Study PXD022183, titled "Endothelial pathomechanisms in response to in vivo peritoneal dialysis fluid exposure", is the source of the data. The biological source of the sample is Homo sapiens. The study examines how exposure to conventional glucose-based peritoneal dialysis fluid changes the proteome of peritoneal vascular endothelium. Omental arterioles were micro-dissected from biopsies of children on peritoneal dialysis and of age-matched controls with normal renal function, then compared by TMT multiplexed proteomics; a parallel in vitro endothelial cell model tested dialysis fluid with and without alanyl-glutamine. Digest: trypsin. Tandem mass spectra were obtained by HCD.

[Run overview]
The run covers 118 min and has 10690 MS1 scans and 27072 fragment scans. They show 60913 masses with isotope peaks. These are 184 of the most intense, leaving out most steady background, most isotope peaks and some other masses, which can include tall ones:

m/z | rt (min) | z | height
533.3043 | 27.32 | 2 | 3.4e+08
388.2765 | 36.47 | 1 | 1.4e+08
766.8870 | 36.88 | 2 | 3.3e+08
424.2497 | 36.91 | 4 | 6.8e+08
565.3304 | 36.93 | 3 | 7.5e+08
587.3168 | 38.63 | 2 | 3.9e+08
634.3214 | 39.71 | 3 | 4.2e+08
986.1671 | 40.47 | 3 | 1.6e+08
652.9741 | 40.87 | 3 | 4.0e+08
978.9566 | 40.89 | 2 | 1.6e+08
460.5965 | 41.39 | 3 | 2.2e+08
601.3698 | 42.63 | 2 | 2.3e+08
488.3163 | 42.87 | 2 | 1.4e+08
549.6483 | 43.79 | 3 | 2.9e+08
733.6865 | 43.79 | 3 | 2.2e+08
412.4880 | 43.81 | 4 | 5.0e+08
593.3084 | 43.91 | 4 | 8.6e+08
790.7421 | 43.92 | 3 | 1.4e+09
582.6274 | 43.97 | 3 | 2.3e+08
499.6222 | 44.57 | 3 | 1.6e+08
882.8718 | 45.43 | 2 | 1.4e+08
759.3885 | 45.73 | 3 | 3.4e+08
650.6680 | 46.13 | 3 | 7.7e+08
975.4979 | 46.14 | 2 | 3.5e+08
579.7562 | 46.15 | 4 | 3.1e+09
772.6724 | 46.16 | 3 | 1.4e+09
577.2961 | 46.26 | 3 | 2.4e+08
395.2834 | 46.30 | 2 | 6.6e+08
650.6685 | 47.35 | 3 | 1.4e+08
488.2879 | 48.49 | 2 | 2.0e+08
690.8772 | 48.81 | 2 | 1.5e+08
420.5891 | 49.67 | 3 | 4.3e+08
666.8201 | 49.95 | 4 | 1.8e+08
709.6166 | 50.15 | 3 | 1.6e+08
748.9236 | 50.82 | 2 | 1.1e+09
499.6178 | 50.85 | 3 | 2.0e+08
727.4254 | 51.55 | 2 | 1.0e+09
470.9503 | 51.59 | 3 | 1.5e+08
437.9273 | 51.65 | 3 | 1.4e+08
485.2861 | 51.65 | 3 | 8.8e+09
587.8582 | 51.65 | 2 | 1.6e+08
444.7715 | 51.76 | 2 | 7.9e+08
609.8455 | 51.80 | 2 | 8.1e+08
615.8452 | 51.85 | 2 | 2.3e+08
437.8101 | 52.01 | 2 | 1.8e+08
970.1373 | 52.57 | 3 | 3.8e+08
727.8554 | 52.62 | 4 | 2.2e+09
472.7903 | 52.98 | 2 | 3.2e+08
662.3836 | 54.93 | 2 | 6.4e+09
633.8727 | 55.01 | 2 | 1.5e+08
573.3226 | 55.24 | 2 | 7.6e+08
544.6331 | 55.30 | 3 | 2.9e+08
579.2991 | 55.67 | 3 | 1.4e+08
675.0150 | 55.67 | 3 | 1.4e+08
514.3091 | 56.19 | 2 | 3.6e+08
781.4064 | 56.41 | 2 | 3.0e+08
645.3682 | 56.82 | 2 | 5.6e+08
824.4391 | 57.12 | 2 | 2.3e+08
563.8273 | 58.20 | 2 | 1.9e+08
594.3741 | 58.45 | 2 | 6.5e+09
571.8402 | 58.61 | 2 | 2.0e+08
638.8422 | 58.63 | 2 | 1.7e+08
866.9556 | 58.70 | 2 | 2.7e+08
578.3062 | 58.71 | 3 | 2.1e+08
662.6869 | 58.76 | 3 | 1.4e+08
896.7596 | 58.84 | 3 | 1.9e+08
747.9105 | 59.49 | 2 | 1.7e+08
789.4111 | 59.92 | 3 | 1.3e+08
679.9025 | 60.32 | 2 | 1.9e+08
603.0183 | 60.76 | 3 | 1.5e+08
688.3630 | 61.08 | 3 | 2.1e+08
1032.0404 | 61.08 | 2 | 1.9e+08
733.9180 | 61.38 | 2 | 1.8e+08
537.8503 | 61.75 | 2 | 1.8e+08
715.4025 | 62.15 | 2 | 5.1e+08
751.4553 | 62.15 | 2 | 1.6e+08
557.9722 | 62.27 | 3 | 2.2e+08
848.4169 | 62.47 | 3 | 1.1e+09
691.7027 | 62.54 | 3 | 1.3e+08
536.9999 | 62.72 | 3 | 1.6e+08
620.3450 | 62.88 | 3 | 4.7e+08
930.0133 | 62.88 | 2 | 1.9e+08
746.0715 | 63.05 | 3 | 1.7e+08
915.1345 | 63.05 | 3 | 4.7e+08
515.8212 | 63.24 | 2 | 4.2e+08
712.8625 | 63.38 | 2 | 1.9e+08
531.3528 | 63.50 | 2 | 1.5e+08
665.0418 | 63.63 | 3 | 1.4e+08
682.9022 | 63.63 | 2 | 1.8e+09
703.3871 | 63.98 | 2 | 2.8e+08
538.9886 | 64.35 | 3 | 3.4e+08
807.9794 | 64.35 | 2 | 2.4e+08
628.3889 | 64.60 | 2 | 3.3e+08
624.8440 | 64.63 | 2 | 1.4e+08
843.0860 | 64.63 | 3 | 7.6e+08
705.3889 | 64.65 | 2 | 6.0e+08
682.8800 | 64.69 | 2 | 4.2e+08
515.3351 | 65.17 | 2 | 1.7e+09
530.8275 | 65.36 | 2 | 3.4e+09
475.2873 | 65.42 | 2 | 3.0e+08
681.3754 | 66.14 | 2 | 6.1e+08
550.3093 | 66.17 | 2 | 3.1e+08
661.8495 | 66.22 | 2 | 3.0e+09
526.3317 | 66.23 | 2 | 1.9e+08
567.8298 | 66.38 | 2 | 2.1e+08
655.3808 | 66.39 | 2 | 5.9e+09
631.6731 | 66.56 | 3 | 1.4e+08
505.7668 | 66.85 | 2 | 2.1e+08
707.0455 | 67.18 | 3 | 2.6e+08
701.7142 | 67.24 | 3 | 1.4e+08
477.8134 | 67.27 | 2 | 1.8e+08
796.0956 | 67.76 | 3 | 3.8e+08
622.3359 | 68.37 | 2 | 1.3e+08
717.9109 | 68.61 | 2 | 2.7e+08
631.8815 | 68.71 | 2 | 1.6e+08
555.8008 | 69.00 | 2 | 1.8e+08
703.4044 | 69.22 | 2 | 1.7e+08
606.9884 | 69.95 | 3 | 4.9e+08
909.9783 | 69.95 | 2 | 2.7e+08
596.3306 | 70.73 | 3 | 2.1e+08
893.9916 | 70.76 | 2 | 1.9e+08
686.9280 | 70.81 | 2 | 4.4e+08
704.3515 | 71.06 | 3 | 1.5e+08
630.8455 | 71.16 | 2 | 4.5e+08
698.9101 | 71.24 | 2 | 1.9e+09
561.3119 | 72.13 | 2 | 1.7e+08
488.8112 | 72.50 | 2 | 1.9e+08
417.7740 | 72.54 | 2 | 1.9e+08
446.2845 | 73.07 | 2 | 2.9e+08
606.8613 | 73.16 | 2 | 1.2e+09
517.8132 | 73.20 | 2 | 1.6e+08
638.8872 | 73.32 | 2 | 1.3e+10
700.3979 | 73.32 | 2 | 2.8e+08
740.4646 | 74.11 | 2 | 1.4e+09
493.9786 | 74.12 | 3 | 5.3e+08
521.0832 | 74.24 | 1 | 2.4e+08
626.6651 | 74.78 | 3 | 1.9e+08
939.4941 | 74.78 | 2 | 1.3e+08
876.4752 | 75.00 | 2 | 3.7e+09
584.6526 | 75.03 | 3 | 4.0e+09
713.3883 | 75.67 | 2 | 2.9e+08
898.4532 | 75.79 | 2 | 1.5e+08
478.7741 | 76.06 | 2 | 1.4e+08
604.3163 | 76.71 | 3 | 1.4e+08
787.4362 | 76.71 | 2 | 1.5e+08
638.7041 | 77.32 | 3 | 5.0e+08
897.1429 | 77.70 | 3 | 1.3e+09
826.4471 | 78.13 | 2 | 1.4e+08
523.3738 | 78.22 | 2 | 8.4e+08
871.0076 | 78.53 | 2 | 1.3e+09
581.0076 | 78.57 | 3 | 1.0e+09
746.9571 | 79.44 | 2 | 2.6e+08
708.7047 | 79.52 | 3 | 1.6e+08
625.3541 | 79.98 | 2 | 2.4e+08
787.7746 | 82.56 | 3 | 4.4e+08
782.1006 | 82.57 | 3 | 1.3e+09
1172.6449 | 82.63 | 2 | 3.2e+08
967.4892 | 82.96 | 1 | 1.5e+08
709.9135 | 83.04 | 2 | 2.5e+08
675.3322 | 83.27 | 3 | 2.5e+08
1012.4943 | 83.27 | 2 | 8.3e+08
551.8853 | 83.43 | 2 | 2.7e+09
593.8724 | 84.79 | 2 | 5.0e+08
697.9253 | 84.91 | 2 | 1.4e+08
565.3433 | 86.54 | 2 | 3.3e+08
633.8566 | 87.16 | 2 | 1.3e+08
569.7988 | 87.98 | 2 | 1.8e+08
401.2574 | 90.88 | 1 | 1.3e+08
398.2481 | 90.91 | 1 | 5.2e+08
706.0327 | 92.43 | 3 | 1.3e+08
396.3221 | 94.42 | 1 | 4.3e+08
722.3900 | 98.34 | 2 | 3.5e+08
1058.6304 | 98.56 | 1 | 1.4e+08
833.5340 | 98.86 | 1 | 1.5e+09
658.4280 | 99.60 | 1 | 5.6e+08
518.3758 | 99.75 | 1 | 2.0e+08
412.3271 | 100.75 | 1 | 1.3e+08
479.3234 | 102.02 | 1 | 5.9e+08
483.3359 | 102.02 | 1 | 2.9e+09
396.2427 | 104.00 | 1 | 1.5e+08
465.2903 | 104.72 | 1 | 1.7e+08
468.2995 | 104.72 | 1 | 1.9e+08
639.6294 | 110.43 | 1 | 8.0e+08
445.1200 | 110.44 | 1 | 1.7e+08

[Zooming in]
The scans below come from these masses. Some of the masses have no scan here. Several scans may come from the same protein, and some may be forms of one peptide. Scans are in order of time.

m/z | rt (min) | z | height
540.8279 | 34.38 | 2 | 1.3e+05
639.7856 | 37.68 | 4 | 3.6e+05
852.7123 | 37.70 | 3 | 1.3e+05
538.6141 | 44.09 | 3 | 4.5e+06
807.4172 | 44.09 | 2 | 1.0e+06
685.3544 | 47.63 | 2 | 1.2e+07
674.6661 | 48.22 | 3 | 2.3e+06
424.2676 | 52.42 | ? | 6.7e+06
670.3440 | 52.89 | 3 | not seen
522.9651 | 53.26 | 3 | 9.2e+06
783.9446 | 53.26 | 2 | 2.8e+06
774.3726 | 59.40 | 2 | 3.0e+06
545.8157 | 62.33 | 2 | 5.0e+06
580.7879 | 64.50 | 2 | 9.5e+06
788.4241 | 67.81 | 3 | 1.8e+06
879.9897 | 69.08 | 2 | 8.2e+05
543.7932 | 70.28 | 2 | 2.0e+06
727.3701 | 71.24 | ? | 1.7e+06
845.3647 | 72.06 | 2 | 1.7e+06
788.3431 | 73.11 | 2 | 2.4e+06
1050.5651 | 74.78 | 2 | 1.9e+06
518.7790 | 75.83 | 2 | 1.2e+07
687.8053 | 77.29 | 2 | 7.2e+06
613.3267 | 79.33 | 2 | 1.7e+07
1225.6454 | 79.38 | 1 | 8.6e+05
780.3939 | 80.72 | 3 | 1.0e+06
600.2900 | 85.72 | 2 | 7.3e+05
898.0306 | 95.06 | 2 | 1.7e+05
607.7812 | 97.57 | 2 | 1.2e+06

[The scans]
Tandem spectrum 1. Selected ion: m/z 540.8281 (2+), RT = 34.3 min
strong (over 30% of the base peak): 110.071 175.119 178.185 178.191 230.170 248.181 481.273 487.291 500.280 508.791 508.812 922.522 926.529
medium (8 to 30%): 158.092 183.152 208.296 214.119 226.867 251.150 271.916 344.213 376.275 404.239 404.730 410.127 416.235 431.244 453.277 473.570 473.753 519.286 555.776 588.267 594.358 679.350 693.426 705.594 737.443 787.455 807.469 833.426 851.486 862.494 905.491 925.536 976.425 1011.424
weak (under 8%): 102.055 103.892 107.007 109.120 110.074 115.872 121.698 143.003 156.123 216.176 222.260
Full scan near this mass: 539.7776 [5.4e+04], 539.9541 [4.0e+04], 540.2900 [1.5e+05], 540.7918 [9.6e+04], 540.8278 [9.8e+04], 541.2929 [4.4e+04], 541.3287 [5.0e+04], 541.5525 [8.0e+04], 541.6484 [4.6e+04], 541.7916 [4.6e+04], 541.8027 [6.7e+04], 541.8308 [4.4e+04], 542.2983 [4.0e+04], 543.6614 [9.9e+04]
Peptide call: [TMT6plex]-NHIVNVR
Posterior probability: 0.98
From: Multimerin-1 (MMRN1, Q13201)
Marked peaks:
175.119 → y1
737.443 → y6
344.213 → b1
481.273 → b2
594.358 → b3
693.426 → b4
807.469 → b5
404.239 → b5^2
158.092 → y1-17
453.277 → a2
110.071 → imm. H
230.170 → cleaved tag

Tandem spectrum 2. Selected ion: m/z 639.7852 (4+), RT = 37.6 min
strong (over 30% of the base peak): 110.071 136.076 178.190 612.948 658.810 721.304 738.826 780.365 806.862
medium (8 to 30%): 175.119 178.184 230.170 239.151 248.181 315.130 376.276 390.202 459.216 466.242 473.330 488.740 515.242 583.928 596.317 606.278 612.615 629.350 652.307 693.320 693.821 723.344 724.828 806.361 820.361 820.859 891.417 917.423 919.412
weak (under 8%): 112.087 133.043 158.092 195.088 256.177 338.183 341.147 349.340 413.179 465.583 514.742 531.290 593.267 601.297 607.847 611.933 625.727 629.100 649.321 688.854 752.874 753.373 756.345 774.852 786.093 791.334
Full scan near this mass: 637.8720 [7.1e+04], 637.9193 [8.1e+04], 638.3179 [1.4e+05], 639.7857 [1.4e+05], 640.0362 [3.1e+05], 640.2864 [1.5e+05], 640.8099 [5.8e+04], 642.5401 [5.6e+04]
Peptide call: [TMT6plex]-C[Carbamidomethyl]TDDVRPQDC[Carbamidomethyl]YHGAGEQYR
Posterior probability: 0.99
From: Hepatocyte growth factor-like protein (MST1, P26927) (or a close relative)
Marked peaks:
175.119 → y1
338.183 → y2
466.242 → y3
652.307 → y5
723.344 → y6
780.365 → y7
917.423 → y8
459.216 → y8^2
612.615 → y15^3
390.202 → b1
606.278 → b3
721.304 → b4
488.740 → b6^2
601.297 → b8^2
658.810 → b9^2
738.826 → b10^2
611.933 → b13^3
158.092 → y1-17
195.088 → int. HG
256.177 → int. VR
315.130 → int. GEQ
341.147 → int. PQD
110.071 → imm. H
112.087 → imm. R-17
133.043 → imm. C(cam)
136.076 → imm. Y
230.170 → cleaved tag

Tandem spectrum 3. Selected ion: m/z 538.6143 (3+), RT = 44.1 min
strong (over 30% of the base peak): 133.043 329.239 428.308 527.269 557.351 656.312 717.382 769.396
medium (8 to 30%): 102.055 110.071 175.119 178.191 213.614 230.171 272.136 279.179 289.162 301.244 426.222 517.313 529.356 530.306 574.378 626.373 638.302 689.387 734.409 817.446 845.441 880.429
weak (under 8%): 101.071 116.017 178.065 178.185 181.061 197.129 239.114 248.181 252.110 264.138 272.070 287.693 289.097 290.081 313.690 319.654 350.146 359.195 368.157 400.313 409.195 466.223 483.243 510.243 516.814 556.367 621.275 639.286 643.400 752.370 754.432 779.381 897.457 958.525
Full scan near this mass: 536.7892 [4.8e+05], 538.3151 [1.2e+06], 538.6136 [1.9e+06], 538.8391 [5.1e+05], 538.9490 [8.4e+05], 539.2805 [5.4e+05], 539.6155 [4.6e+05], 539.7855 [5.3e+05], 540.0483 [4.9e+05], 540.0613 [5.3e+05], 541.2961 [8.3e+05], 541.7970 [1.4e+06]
Peptide call: [TMT6plex]-VVEC[Carbamidomethyl]QLETHNR
Posterior probability: 0.99
From: Serine/threonine-protein kinase WNK1 (WNK1, Q9H4A3)
Marked peaks:
175.119 → y1
289.162 → y2
426.222 → y3
213.614 → y3^2
527.269 → y4
264.138 → y4^2
656.312 → y5
769.396 → y6
897.457 → y7
329.239 → b1
428.308 → b2
557.351 → b3
717.382 → b4
845.441 → b5
958.525 → b6
272.136 → y2-17
409.195 → y3-17
510.243 → y4-17
638.302 → y5-18
639.286 → y5-17
319.654 → y5-18^2
752.370 → y6-17
880.429 → y7-17
301.244 → a1
400.313 → a2
529.356 → a3
689.387 → a4
817.446 → a5
239.114 → int. TH
252.110 → int. HN
272.070 → int. EC[Carbamidomethyl]-18
289.097 → int. C[Carbamidomethyl]Q
290.081 → int. EC[Carbamidomethyl]
350.146 → int. ETH-18
368.157 → int. ETH
101.071 → imm. Q
102.055 → imm. E
110.071 → imm. H
133.043 → imm. C(cam)
230.171 → cleaved tag

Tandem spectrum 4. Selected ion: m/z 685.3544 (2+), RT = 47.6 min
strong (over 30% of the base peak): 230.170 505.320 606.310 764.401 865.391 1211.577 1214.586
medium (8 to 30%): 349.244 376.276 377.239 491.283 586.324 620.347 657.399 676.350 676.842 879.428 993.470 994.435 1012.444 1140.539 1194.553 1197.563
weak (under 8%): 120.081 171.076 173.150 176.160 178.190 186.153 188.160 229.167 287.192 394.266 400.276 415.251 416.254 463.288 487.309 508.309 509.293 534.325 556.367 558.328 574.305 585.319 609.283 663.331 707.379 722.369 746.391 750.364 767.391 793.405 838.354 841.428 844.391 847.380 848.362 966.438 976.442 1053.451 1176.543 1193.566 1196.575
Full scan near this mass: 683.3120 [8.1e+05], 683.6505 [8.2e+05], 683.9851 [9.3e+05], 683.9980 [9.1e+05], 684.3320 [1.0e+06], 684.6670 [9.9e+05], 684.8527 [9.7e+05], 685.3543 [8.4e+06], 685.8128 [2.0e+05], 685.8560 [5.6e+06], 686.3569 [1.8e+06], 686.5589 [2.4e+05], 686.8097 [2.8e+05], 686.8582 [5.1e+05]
Peptide call: [TMT6plex]-FNDGSDEK[TMT6plex]
Posterior probability: 0.99
From: ATP synthase F(1) complex subunit alpha, mitochondrial (ATP5F1A, P25705)
Marked peaks:
376.276 → y1
505.320 → y2
620.347 → y3
707.379 → y4
764.401 → y5
879.428 → y6
993.470 → y7
377.239 → b1
491.283 → b2
606.310 → b3
663.331 → b4
750.364 → b5
865.391 → b6
994.435 → b7
487.309 → y2-18
746.391 → y5-18
976.442 → y7-17
847.380 → b6-18
848.362 → b6-17
349.244 → a1
463.288 → a2
722.369 → a5
966.438 → a7
676.350 → precursor-18^2
676.842 → precursor-17^2
120.081 → imm. F
230.170 → cleaved tag

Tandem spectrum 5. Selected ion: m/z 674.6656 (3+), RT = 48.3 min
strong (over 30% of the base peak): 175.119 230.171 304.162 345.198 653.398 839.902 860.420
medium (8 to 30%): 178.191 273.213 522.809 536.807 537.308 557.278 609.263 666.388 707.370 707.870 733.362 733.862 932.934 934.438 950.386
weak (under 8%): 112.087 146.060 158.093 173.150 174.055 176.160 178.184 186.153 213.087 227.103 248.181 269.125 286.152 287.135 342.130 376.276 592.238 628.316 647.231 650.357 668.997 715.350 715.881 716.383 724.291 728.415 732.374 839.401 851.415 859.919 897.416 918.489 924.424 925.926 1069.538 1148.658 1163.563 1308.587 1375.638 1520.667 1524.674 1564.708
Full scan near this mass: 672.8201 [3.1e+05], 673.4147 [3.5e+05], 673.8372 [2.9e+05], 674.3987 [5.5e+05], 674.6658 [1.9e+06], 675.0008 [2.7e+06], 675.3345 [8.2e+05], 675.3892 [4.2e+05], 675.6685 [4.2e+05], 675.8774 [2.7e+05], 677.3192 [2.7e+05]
Peptide call: [TMT6plex]-DPDASK[TMT6plex]PEDW[Trp->Kynurenin]DER
Posterior probability: 0.90
From: Calreticulin (CALR, P27797)
Marked peaks:
175.119 → y1
304.162 → y2
609.263 → y4
724.291 → y5
950.386 → y7
733.362 → y10^2
839.401 → y12^2
345.198 → b1
557.278 → b3
628.316 → b4
715.350 → b5
536.807 → b6^2
707.370 → b9^2
859.919 → b11^2
158.093 → y1-17
286.152 → y2-18
287.135 → y2-17
592.238 → y4-17
668.997 → precursor-17^3
213.087 → int. PD
227.103 → int. PE
342.130 → int. PED
647.231 → int. PEDW[Trp->Kynurenin]D
728.415 → int. PDASK[TMT6plex]
112.087 → imm. R-17
230.171 → cleaved tag
537.308 → b6^2 iso1

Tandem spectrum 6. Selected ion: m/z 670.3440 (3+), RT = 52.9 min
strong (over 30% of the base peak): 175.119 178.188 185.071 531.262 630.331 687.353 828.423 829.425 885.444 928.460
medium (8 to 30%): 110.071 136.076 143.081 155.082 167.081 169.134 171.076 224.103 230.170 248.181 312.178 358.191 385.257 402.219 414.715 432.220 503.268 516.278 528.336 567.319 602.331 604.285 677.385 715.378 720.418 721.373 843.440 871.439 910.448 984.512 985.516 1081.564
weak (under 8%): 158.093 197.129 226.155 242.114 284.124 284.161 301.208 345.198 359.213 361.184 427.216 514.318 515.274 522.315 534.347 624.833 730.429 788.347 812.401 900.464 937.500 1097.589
Peptide call: [TMT6plex]-DGEVGPSGPVGP[Oxidation]P[Oxidation]GLAGER
Posterior probability: 0.90
From: Collagen alpha-2(V) chain (COL5A2, P05997)
Marked peaks:
175.119 → y1
361.184 → y3
432.220 → y4
602.331 → y6
715.378 → y7
358.191 → y7^2
828.423 → y8
414.715 → y8^2
885.444 → y9
984.512 → y10
1081.564 → y11
345.198 → b1
402.219 → b2
531.262 → b3
630.331 → b4
687.353 → b5
871.439 → b7
928.460 → b8
158.093 → y1-17
910.448 → b8-18
503.268 → a3
843.440 → a7
900.464 → a8
143.081 → int. GP[Oxidation]-28
155.082 → int. GP
169.134 → int. PV-28
171.076 → int. GP[Oxidation]
197.129 → int. PV
224.103 → int. GPS-18
242.114 → int. GPS
284.124 → int. GP[Oxidation]P[Oxidation]
284.161 → int. P[Oxidation]GL
230.170 → cleaved tag
829.425 → y8 iso1
985.516 → y10 iso1

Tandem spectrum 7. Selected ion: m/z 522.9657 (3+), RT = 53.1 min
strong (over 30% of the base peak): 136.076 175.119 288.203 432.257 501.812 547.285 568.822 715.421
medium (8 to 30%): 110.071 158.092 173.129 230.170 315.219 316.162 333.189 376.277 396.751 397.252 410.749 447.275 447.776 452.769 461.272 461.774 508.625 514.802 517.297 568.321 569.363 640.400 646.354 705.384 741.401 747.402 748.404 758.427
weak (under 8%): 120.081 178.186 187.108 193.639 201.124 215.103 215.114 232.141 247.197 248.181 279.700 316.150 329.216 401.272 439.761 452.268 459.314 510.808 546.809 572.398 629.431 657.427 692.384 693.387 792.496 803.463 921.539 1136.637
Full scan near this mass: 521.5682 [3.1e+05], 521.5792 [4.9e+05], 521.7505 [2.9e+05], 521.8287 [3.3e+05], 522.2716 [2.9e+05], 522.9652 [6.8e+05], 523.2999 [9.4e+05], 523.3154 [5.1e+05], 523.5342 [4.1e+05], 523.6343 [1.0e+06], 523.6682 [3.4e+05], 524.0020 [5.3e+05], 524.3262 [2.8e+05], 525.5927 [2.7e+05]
Peptide call: [TMT6plex]-RVTAYTVDVTGR
Posterior probability: 0.99
From: Neuroblast differentiation-associated protein AHNAK (AHNAK, Q09666)
Marked peaks:
175.119 → y1
232.141 → y2
333.189 → y3
432.257 → y4
547.285 → y5
646.354 → y6
747.402 → y7
193.639 → b1^2
657.427 → b4
329.216 → b4^2
410.749 → b5^2
921.539 → b6
461.272 → b6^2
510.808 → b7^2
568.321 → b8^2
158.092 → y1-17
215.114 → y2-17
316.162 → y3-17
569.363 → b3-17
640.400 → b4-17
803.463 → b5-17
452.268 → b6-18^2
629.431 → a4
316.150 → int. TVD
136.076 → imm. Y
230.170 → cleaved tag

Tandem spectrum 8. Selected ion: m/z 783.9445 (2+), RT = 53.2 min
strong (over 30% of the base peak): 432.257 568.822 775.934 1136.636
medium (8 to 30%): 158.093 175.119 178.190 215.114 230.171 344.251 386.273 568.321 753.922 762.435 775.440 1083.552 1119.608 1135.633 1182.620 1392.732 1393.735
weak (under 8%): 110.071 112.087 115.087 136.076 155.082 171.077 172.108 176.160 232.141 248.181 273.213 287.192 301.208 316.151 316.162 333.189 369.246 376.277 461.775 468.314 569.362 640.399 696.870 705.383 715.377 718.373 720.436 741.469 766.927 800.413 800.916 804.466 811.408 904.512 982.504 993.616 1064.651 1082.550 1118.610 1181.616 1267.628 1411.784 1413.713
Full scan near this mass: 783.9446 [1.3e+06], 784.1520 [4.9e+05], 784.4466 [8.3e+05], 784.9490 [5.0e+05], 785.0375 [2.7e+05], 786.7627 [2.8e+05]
Same neutral mass as scan 7, in a different charge state and at about the same time. The peaks in common include scan 7's b8^2, y1, y2, y3 and y4.
Peptide call: [TMT6plex]-RVTAYTVDVTGR
Posterior probability: 0.99
From: Neuroblast differentiation-associated protein AHNAK (AHNAK, Q09666)
Marked peaks:
175.119 → y1
232.141 → y2
333.189 → y3
432.257 → y4
1082.550 → y10
1181.616 → y11
386.273 → b1
1135.633 → b8
568.321 → b8^2
158.093 → y1-17
215.114 → y2-17
316.162 → y3-17
468.314 → b2-17
569.362 → b3-17
640.399 → b4-17
904.512 → b6-17
1118.610 → b8-17
316.151 → int. TVD
112.087 → imm. R-17
136.076 → imm. Y
230.171 → cleaved tag

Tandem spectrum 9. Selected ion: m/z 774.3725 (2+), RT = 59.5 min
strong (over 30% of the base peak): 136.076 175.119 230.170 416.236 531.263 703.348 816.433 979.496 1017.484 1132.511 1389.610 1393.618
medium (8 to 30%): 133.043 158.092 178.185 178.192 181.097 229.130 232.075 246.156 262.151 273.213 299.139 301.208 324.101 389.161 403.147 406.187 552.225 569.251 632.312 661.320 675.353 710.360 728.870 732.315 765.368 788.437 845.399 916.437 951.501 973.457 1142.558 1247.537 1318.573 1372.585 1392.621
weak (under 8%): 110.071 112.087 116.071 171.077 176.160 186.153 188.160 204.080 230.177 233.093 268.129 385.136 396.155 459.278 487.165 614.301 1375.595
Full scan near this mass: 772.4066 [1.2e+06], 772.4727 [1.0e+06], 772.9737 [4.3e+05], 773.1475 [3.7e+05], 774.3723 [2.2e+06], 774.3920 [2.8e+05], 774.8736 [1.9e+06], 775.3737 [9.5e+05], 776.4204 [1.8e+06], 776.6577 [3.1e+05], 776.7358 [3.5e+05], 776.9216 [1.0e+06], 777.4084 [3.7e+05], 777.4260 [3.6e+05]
Peptide call: [TMT6plex]-ADETAVYYC[Carbamidomethyl]AR
Posterior probability: 0.55
Alternative assignments: [TMT6plex]-AEDTAVYYC[Carbamidomethyl]AR 0.20
The peaks leave doubt about the order of one residue pair.
Marked peaks for the leading candidate:
175.119 → y1
246.156 → y2
406.187 → y3
569.251 → y4
732.315 → y5
1132.511 → y9
1247.537 → y10
301.208 → b1
416.236 → b2
816.433 → b6
979.496 → b7
1142.558 → b8
158.092 → y1-17
229.130 → y2-17
389.161 → y3-17
552.225 → y4-17
273.213 → a1
788.437 → a6
951.501 → a7
765.368 → precursor-18^2
204.080 → int. C[Carbamidomethyl]A-28
232.075 → int. C[Carbamidomethyl]A
324.101 → int. YC[Carbamidomethyl]
487.165 → int. YYC[Carbamidomethyl]
112.087 → imm. R-17
133.043 → imm. C(cam)
136.076 → imm. Y
230.170 → cleaved tag

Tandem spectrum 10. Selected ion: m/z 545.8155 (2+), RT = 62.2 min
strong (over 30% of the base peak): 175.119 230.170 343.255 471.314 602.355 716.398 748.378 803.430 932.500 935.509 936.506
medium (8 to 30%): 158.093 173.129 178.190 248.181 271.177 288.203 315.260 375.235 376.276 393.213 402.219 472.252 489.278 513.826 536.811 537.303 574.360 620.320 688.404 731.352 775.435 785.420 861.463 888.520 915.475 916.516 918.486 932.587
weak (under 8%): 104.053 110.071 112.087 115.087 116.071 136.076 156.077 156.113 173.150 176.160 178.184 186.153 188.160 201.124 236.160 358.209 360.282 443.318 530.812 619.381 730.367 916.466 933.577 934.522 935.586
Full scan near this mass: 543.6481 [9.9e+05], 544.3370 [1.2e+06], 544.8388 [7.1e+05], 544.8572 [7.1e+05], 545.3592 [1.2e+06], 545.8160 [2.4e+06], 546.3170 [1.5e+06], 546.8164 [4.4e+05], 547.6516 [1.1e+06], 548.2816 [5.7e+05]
Peptide call: [TMT6plex]-LQMNSLR
Posterior probability: 0.99
From: Immunoglobulin heavy variable 3-74 (IGHV3-74, A0A0B4J1X5) (or a close relative)
Marked peaks:
175.119 → y1
288.203 → y2
375.235 → y3
489.278 → y4
620.320 → y5
748.378 → y6
343.255 → b1
471.314 → b2
602.355 → b3
716.398 → b4
803.430 → b5
916.516 → b6
158.093 → y1-17
271.177 → y2-17
358.209 → y3-17
472.252 → y4-17
730.367 → y6-18
731.352 → y6-17
785.420 → b5-18
315.260 → a1
443.318 → a2
574.360 → a3
688.404 → a4
775.435 → a5
888.520 → a6
536.811 → precursor-18^2
537.303 → precursor-17^2
173.129 → int. SL-28
201.124 → int. SL
104.053 → imm. M
112.087 → imm. R-17
230.170 → cleaved tag

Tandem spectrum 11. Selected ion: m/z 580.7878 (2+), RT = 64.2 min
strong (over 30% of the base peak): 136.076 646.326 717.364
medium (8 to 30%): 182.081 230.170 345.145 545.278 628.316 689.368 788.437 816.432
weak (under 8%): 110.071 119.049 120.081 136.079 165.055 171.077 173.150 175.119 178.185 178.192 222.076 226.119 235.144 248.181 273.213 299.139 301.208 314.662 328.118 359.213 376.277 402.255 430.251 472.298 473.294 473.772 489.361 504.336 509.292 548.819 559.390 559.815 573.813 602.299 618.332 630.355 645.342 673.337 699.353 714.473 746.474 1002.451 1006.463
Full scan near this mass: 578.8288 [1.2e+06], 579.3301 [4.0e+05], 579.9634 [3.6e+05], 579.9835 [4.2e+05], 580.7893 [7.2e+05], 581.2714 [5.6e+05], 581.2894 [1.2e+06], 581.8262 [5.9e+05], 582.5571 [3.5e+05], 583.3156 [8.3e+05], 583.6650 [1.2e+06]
Peptide call: [TMT6plex]-AEDTAVYY
Posterior probability: 0.99
From: Immunoglobulin heavy variable 3-74 (IGHV3-74, A0A0B4J1X5) (or a close relative)
Marked peaks:
182.081 → y1
345.145 → y2
301.208 → b1
430.251 → b2
545.278 → b3
646.326 → b4
717.364 → b5
816.432 → b6
628.316 → b4-18
699.353 → b5-18
273.213 → a1
402.255 → a2
618.332 → a4
689.368 → a5
788.437 → a6
136.076 → imm. Y
230.170 → cleaved tag

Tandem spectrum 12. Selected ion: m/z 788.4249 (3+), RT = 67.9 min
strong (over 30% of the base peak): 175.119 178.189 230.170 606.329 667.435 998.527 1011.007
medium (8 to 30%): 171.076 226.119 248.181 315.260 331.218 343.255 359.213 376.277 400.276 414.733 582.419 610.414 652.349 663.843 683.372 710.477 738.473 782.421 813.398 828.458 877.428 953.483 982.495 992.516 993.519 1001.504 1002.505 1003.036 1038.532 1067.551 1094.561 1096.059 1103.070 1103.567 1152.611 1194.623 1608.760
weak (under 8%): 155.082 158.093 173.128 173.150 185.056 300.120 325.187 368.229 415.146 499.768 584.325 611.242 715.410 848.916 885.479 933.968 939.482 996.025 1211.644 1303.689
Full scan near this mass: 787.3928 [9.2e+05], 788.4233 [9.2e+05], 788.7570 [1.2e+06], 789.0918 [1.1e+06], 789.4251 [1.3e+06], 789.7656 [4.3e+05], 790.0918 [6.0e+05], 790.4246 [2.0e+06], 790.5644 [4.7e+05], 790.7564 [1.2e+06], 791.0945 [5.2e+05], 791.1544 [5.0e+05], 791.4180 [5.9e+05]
Peptide call: [TMT6plex]-LGPLGAP[Oxidation]GEDGRP[Oxidation]GP[Oxidation]P[Oxidation]GSIGIR
Posterior probability: 0.70
From: Collagen alpha-2(V) chain (COL5A2, P05997), if the peptide is right
Marked peaks:
175.119 → y1
715.410 → y7
828.458 → y8
414.733 → y8^2
885.479 → y9
998.527 → y10
499.768 → y10^2
1211.644 → y12
606.329 → y12^2
663.843 → y13^2
813.398 → y16^2
848.916 → y17^2
877.428 → y18^2
933.968 → y19^2
982.495 → y20^2
1011.007 → y21^2
343.255 → b1
400.276 → b2
610.414 → b4
667.435 → b5
738.473 → b6
1152.611 → b10
683.372 → b12^2
953.483 → b18^2
1038.532 → b20^2
158.093 → y1-17
1194.623 → y12-17
1608.760 → y16-17
1001.504 → b19-17^2
315.260 → a1
582.419 → a4
710.477 → a6
782.421 → precursor-18^3
155.082 → int. GP
171.076 → int. P[Oxidation]G
300.120 → int. P[Oxidation]GE
325.187 → int. GPLG
415.146 → int. P[Oxidation]GED
230.170 → cleaved tag

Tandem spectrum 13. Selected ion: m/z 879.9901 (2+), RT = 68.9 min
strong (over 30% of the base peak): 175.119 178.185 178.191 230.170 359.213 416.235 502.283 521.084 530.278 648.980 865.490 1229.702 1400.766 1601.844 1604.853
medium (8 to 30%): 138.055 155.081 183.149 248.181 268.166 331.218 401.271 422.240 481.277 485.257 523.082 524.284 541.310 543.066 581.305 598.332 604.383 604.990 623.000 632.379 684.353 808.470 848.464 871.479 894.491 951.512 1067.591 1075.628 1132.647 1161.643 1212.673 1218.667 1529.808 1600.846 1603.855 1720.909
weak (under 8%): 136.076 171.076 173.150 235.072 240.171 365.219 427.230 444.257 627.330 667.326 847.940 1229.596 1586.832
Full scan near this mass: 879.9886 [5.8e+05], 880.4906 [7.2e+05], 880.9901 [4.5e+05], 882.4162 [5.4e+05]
Peptide call: [TMT6plex]-EGNPGPLGPIGPP[Oxidation]GVR
Posterior probability: 0.70
From: Collagen alpha-2(V) chain (COL5A2, P05997), if the peptide is right
Marked peaks:
175.119 → y1
444.257 → y4
541.310 → y5
598.332 → y6
808.470 → y8
865.490 → y9
1075.628 → y11
1132.647 → y12
1229.702 → y13
1400.766 → y15
359.213 → b1
416.235 → b2
530.278 → b3
627.330 → b4
684.353 → b5
894.491 → b7
951.512 → b8
1161.643 → b10
1218.667 → b11
427.230 → y4-17
524.284 → y5-17
581.305 → y6-17
848.464 → y9-17
481.277 → y10-17^2
1212.673 → y13-17
667.326 → b5-17
331.218 → a1
502.283 → a3
871.479 → precursor-17^2
155.081 → int. PG
171.076 → int. P[Oxidation]G
268.166 → int. GPL
365.219 → int. PGPL
422.240 → int. PGPLG
230.170 → cleaved tag

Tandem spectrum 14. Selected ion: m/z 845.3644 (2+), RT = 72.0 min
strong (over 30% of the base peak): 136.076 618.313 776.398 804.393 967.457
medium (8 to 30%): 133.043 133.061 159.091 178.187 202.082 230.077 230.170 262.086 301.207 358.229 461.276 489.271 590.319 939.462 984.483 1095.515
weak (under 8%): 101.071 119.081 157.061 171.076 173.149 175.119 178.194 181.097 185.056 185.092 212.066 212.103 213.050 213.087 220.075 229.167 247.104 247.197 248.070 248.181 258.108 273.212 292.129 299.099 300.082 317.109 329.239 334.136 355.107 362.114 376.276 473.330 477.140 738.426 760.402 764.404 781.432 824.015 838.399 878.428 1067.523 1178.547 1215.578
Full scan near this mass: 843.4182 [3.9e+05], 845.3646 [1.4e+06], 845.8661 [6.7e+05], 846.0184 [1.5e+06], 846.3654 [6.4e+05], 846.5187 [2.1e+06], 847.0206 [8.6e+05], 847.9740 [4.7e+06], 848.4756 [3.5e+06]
Peptide call: [TMT6plex]-AGMEWYQTC[Carbamidomethyl]SNN
Posterior probability: 0.99
From: Dermatopontin (DPT, Q07507)
Marked peaks:
133.061 → y1
247.104 → y2
334.136 → y3
301.207 → b1
358.229 → b2
489.271 → b3
618.313 → b4
804.393 → b5
967.457 → b6
1095.515 → b7
230.077 → y2-17
317.109 → y3-17
477.140 → y4-17
1178.547 → b8-18
273.212 → a1
461.276 → a3
590.319 → a4
776.398 → a5
939.462 → a6
1067.523 → a7
202.082 → int. SN
220.075 → int. C[Carbamidomethyl]S-28
248.070 → int. C[Carbamidomethyl]S
262.086 → int. TC[Carbamidomethyl]
292.129 → int. YQ
362.114 → int. C[Carbamidomethyl]SN
101.071 → imm. Q
133.043 → imm. C(cam)
136.076 → imm. Y
159.091 → imm. W
230.170 → cleaved tag

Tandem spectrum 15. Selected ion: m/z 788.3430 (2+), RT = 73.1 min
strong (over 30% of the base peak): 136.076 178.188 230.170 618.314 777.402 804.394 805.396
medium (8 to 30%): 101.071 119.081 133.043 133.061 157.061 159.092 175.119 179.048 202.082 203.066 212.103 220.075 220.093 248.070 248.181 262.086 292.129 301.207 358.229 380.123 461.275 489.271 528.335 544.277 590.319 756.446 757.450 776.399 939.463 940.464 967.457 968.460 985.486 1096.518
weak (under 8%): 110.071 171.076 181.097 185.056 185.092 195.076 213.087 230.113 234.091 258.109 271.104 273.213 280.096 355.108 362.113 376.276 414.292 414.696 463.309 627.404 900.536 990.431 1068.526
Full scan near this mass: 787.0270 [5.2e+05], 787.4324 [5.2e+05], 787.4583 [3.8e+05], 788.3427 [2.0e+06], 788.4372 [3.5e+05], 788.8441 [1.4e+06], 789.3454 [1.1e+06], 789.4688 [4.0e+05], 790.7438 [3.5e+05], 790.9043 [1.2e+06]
Compared with scan 14, this peptide measures about 114.04 Da lighter. The peaks in common include that scan's b1, b2, b3, b4, b5, b6 and y1. Moved by the same mass: that scan's y3 to 220.093 (y2 here).
Peptide call: [TMT6plex]-AGMEWYQTC[Carbamidomethyl]SN
Posterior probability: 0.99
From: Dermatopontin (DPT, Q07507)
Marked peaks:
133.061 → y1
220.093 → y2
380.123 → y3
301.207 → b1
358.229 → b2
489.271 → b3
618.314 → b4
804.394 → b5
967.457 → b6
202.082 → y2-18
203.066 → y2-17
362.113 → y3-18
273.213 → a1
461.275 → a3
590.319 → a4
776.399 → a5
939.463 → a6
212.103 → int. QT-18
220.075 → int. C[Carbamidomethyl]S-28
230.113 → int. QT
234.091 → int. TC[Carbamidomethyl]-28
248.070 → int. C[Carbamidomethyl]S
262.086 → int. TC[Carbamidomethyl]
292.129 → int. YQ
101.071 → imm. Q
133.043 → imm. C(cam)
136.076 → imm. Y
159.092 → imm. W
230.170 → cleaved tag

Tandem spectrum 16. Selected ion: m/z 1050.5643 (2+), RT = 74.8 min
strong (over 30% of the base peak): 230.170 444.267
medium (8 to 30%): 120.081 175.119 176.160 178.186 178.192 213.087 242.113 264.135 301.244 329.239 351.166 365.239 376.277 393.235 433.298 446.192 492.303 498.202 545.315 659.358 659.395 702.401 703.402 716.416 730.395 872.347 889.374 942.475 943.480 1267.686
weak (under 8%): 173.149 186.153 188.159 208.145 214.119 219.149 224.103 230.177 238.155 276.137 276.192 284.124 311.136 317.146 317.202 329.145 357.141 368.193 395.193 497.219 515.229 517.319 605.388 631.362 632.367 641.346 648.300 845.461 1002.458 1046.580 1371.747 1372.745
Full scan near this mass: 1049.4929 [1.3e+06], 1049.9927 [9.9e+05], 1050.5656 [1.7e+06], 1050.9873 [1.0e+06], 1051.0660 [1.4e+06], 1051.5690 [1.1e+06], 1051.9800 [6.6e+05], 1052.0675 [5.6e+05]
Peptide call: [TMT6plex]-VDTNAPDLSLEGPEGK[TMT6plex]
Posterior probability: 0.99
From: Neuroblast differentiation-associated protein AHNAK (AHNAK, Q09666)
Marked peaks:
376.277 → y1
433.298 → y2
659.395 → y4
716.416 → y5
845.461 → y6
329.239 → b1
444.267 → b2
545.315 → b3
659.358 → b4
730.395 → b5
942.475 → b7
641.346 → b4-18
301.244 → a1
517.319 → a3
631.362 → a4
702.401 → a5
284.124 → int. APD
230.170 → cleaved tag

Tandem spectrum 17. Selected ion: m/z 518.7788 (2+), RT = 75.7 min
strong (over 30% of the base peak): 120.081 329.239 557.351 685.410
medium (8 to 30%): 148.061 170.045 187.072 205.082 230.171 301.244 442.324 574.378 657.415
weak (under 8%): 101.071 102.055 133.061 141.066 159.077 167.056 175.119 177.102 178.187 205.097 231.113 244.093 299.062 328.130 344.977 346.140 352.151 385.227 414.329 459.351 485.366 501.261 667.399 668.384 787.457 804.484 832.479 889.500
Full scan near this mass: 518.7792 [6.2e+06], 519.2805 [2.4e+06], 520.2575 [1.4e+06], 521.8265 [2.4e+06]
Peptide call: [TMT6plex]-VIDQFGE
Posterior probability: 0.80
Alternative assignments: [TMT6plex]-VLDQFGE 0.15
Leucine and isoleucine cannot be told apart here.
From: Prothrombin (F2, P00734) (or a close relative)
Marked peaks for the leading candidate:
148.061 → y1
205.082 → y2
352.151 → y3
329.239 → b1
442.324 → b2
557.351 → b3
685.410 → b4
832.479 → b5
889.500 → b6
187.072 → y2-18
667.399 → b4-18
668.384 → b4-17
301.244 → a1
414.329 → a2
657.415 → a4
804.484 → a5
177.102 → int. FG-28
205.097 → int. FG
244.093 → int. DQ
101.071 → imm. Q
102.055 → imm. E
120.081 → imm. F
230.171 → cleaved tag

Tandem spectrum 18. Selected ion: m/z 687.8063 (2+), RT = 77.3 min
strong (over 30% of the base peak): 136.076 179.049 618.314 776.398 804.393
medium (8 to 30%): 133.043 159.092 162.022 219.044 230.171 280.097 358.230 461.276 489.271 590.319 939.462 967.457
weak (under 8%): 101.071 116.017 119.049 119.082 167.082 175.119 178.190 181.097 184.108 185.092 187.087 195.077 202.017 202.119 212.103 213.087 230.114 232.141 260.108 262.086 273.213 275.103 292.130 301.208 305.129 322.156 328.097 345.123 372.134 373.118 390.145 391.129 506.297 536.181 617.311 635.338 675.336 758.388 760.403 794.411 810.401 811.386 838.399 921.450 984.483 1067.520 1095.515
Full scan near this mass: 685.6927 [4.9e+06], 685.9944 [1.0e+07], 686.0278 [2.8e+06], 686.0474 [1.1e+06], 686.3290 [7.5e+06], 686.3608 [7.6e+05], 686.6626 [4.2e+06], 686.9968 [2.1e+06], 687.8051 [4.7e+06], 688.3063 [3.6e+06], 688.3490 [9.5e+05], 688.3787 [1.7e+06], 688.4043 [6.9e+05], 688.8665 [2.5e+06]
Relative to scan 15, the neutral mass is about 201.07 Da lighter. The peaks in common include scan 15's b1, b2, b3, b4, b5 and b6. Moved by the same mass: that scan's y3 to 179.049 (y1 here).
Peptide call: [TMT6plex]-AGMEWYQTC[Carbamidomethyl]
Posterior probability: 0.99
From: Dermatopontin (DPT, Q07507)
Marked peaks:
179.049 → y1
280.097 → y2
301.208 → b1
358.230 → b2
489.271 → b3
618.314 → b4
804.393 → b5
967.457 → b6
1095.515 → b7
262.086 → y2-18
390.145 → y3-18
391.129 → y3-17
273.213 → a1
461.276 → a3
590.319 → a4
776.398 → a5
939.462 → a6
1067.520 → a7
202.119 → int. QT-28
212.103 → int. QT-18
230.114 → int. QT
292.130 → int. YQ
101.071 → imm. Q
133.043 → imm. C(cam)
136.076 → imm. Y
159.092 → imm. W
230.171 → cleaved tag

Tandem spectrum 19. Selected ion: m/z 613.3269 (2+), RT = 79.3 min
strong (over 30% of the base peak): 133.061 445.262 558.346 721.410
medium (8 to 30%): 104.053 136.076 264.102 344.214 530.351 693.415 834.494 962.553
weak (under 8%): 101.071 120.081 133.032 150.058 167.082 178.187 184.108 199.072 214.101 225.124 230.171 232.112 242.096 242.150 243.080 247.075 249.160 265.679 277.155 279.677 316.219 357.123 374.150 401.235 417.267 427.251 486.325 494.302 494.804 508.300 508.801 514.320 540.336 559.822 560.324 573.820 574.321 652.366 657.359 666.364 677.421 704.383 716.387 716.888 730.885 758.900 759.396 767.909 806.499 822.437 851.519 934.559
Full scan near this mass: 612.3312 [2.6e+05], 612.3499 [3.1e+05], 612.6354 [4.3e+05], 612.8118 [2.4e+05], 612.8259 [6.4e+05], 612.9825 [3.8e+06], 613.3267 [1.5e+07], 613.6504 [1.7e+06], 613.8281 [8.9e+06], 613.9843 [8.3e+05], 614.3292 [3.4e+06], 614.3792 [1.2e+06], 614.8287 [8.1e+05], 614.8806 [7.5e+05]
Peptide call: [TMT6plex]-NTLYLQMN
Posterior probability: 0.99
From: Immunoglobulin heavy variable 3-74 (IGHV3-74, A0A0B4J1X5) (or a close relative)
Marked peaks:
133.061 → y1
264.102 → y2
344.214 → b1
445.262 → b2
558.346 → b3
721.410 → b4
834.494 → b5
962.553 → b6
247.075 → y2-17
374.150 → y3-18
427.251 → b2-18
540.336 → b3-18
704.383 → b4-17
316.219 → a1
417.267 → a2
530.351 → a3
693.415 → a4
806.499 → a5
934.559 → a6
242.150 → int. LQ
249.160 → int. LY-28
277.155 → int. LY
101.071 → imm. Q
104.053 → imm. M
136.076 → imm. Y
230.171 → cleaved tag

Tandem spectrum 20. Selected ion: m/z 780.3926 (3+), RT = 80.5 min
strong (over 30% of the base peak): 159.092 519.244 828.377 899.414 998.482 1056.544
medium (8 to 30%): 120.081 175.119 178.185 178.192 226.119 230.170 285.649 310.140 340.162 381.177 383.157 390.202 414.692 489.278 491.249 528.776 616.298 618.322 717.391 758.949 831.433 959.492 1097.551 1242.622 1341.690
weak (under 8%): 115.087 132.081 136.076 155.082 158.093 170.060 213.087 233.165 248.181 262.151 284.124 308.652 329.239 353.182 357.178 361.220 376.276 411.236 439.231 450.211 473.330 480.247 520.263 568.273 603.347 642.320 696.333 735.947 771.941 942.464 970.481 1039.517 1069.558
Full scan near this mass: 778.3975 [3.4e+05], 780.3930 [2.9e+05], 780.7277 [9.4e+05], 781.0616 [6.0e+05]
Peptide call: [TMT6plex]-C[Carbamidomethyl]EPPDAVVWPQNVEQVSR
Posterior probability: 0.99
From: Probable D-lactate dehydrogenase, mitochondrial (LDHD, Q86WU2)
Marked peaks:
175.119 → y1
262.151 → y2
361.220 → y3
489.278 → y4
618.322 → y5
717.391 → y6
831.433 → y7
959.492 → y8
480.247 → y8^2
1056.544 → y9
528.776 → y9^2
1242.622 → y10
1341.690 → y11
390.202 → b1
519.244 → b2
616.298 → b3
828.377 → b5
899.414 → b6
998.482 → b7
1097.551 → b8
158.093 → y1-17
942.464 → y8-17
1039.517 → y9-17
520.263 → y9-17^2
491.249 → a2
970.481 → a7
1069.558 → a8
213.087 → int. PD
226.119 → int. PQ
284.124 → int. PDA
310.140 → int. PPD
340.162 → int. PQN
357.178 → int. VEQ
381.177 → int. PPDA
439.231 → int. PQNV
568.273 → int. PQNVE
696.333 → int. PQNVEQ
159.092 → imm. W
230.170 → cleaved tag

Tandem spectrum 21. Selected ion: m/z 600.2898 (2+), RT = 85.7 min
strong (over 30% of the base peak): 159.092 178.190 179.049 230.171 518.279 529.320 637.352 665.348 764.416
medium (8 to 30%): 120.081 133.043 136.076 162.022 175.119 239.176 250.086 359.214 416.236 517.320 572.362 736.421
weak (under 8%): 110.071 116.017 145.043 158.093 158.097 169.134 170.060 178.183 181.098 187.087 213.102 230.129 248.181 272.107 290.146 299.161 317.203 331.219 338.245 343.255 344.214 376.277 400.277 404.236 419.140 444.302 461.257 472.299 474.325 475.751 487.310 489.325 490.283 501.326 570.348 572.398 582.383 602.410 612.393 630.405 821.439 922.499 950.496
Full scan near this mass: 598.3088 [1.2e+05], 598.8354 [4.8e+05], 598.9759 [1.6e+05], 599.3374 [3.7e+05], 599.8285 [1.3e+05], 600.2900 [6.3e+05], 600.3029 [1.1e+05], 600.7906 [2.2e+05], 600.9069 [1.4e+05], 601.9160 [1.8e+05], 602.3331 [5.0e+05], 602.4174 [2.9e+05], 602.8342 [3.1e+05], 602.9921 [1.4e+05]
Peptide call: [TMT6plex]-SSGGFVWAC[Carbamidomethyl]
Posterior probability: 0.99
From: Isocitrate dehydrogenase [NADP], mitochondrial (IDH2, P48735)
Marked peaks:
179.049 → y1
250.086 → y2
317.203 → b1
404.236 → b2
461.257 → b3
518.279 → b4
665.348 → b5
764.416 → b6
950.496 → b7
490.283 → a4
637.352 → a5
736.421 → a6
922.499 → a7
120.081 → imm. F
133.043 → imm. C(cam)
159.092 → imm. W
230.171 → cleaved tag

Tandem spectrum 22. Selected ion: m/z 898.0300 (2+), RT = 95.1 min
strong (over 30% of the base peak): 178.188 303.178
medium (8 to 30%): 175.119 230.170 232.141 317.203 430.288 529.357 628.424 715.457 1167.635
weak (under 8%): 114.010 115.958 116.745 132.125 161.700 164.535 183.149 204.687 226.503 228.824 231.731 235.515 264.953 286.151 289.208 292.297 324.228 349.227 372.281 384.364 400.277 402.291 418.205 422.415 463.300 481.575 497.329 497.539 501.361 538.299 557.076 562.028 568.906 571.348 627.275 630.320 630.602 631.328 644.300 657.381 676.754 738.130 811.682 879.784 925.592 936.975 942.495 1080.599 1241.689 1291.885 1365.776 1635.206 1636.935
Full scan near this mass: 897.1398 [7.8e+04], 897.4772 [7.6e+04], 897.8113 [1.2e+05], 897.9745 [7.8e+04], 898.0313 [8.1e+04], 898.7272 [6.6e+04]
Peptide call: [TMT6plex]-SIVVSPILIPEN[Deamidated]QR
Posterior probability: 0.99
From: Cadherin-13 (CDH13, P55290)
Marked peaks:
175.119 → y1
303.178 → y2
418.205 → y3
644.300 → y5
1080.599 → y9
1167.635 → y10
1365.776 → y12
317.203 → b1
430.288 → b2
529.357 → b3
628.424 → b4
715.457 → b5
925.592 → b7
286.151 → y2-17
627.275 → y5-17
289.208 → a1
402.291 → a2
501.361 → a3
324.228 → int. PIL
230.170 → cleaved tag

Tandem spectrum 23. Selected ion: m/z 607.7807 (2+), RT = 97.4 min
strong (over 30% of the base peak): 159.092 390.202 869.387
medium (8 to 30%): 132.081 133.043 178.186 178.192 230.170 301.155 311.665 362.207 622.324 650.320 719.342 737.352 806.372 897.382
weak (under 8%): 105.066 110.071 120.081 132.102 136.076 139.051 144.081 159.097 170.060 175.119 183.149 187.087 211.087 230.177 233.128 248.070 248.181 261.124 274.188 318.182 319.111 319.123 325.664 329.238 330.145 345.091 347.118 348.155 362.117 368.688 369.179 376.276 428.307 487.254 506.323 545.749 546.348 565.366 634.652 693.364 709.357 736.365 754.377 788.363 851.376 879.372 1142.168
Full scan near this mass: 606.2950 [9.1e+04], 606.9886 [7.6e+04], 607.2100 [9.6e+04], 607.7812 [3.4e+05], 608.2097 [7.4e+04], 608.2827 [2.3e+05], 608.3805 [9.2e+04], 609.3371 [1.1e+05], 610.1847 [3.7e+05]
Peptide call: [TMT6plex]-C[Carbamidomethyl]PYSC[Carbamidomethyl]WL
Posterior probability: 0.99
From: Dermatopontin (DPT, Q07507)
Marked peaks:
132.102 → y1
318.182 → y2
390.202 → b1
487.254 → b2
650.320 → b3
737.352 → b4
897.382 → b5
719.342 → b4-18
879.372 → b5-18
362.207 → a1
622.324 → a3
709.357 → a4
869.387 → a5
233.128 → int. PY-28
248.070 → int. SC[Carbamidomethyl]
261.124 → int. PY
319.123 → int. C[Carbamidomethyl]W-28
330.145 → int. PYS-18
347.118 → int. C[Carbamidomethyl]W
348.155 → int. PYS
133.043 → imm. C(cam)
136.076 → imm. Y
159.092 → imm. W
230.170 → cleaved tag

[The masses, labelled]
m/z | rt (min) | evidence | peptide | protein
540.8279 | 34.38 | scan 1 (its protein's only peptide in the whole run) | [TMT6plex]-NHIVNVR | MMRN1 (rests on one peptide)
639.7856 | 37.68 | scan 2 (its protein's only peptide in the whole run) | [TMT6plex]-C[Carbamidomethyl]TDDVRPQDC[Carbamidomethyl]YHGAGEQYR | MST1 (or a close relative) (rests on one peptide)
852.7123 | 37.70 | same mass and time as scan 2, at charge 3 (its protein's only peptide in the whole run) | [TMT6plex]-C[Carbamidomethyl]TDDVRPQDC[Carbamidomethyl]YHGAGEQYR | MST1 (or a close relative) (rests on one peptide)
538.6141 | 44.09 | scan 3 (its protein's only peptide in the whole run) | [TMT6plex]-VVEC[Carbamidomethyl]QLETHNR | WNK1 (rests on one peptide)
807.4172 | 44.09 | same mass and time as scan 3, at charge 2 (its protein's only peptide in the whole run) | [TMT6plex]-VVEC[Carbamidomethyl]QLETHNR | WNK1 (rests on one peptide)
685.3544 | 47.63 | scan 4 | [TMT6plex]-FNDGSDEK[TMT6plex] | ATP5F1A
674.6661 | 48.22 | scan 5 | [TMT6plex]-DPDASK[TMT6plex]PEDW[Trp->Kynurenin]DER | CALR
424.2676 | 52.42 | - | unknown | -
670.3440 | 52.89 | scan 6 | [TMT6plex]-DGEVGPSGPVGP[Oxidation]P[Oxidation]GLAGER | COL5A2
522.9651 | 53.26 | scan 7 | [TMT6plex]-RVTAYTVDVTGR | AHNAK
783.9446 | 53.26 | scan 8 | [TMT6plex]-RVTAYTVDVTGR | AHNAK
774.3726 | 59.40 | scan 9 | [TMT6plex]-ADETAVYYC[Carbamidomethyl]AR (uncertain) | -
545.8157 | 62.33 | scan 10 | [TMT6plex]-LQMNSLR | IGHV3-74 (or a close relative)
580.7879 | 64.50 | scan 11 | [TMT6plex]-AEDTAVYY | IGHV3-74 (or a close relative)
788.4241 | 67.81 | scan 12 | [TMT6plex]-LGPLGAP[Oxidation]GEDGRP[Oxidation]GP[Oxidation]P[Oxidation]GSIGIR (uncertain) | COL5A2, if the peptide is right
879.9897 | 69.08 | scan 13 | [TMT6plex]-EGNPGPLGPIGPP[Oxidation]GVR (uncertain) | COL5A2, if the peptide is right
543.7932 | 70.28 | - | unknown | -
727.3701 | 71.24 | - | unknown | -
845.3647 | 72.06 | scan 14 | [TMT6plex]-AGMEWYQTC[Carbamidomethyl]SNN | DPT
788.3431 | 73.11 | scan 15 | [TMT6plex]-AGMEWYQTC[Carbamidomethyl]SN | DPT
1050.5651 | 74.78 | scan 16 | [TMT6plex]-VDTNAPDLSLEGPEGK[TMT6plex] | AHNAK
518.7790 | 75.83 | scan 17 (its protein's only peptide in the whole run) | [TMT6plex]-VIDQFGE (I or L uncertain) | F2 (or a close relative) (rests on one peptide)
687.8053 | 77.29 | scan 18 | [TMT6plex]-AGMEWYQTC[Carbamidomethyl] | DPT
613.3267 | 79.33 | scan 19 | [TMT6plex]-NTLYLQMN | IGHV3-74 (or a close relative)
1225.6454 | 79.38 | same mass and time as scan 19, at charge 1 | [TMT6plex]-NTLYLQMN | IGHV3-74 (or a close relative)
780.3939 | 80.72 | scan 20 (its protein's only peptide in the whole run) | [TMT6plex]-C[Carbamidomethyl]EPPDAVVWPQNVEQVSR | LDHD (rests on one peptide)
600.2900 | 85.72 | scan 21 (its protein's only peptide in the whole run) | [TMT6plex]-SSGGFVWAC[Carbamidomethyl] | IDH2 (rests on one peptide)
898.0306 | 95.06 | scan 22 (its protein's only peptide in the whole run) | [TMT6plex]-SIVVSPILIPEN[Deamidated]QR | CDH13 (rests on one peptide)
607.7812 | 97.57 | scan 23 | [TMT6plex]-C[Carbamidomethyl]PYSC[Carbamidomethyl]WL | DPT

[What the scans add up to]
- Scans 7, 8 and 16: 2 peptides of Neuroblast differentiation-associated protein AHNAK (AHNAK, Q09666). These scans cover residues 156-167 and 1034-1049 of its 5890 residues.
- Scans 10, 11 and 19: 3 peptides of Immunoglobulin heavy variable 3-74 (IGHV3-74, A0A0B4J1X5). These scans cover residues 96-114 of its 117 residues. Each could also come from a close relative.
- Scans 14, 15, 18 and 23: 4 peptides of Dermatopontin (DPT, Q07507). These scans cover residues 98-109 and 139-145 of its 201 residues.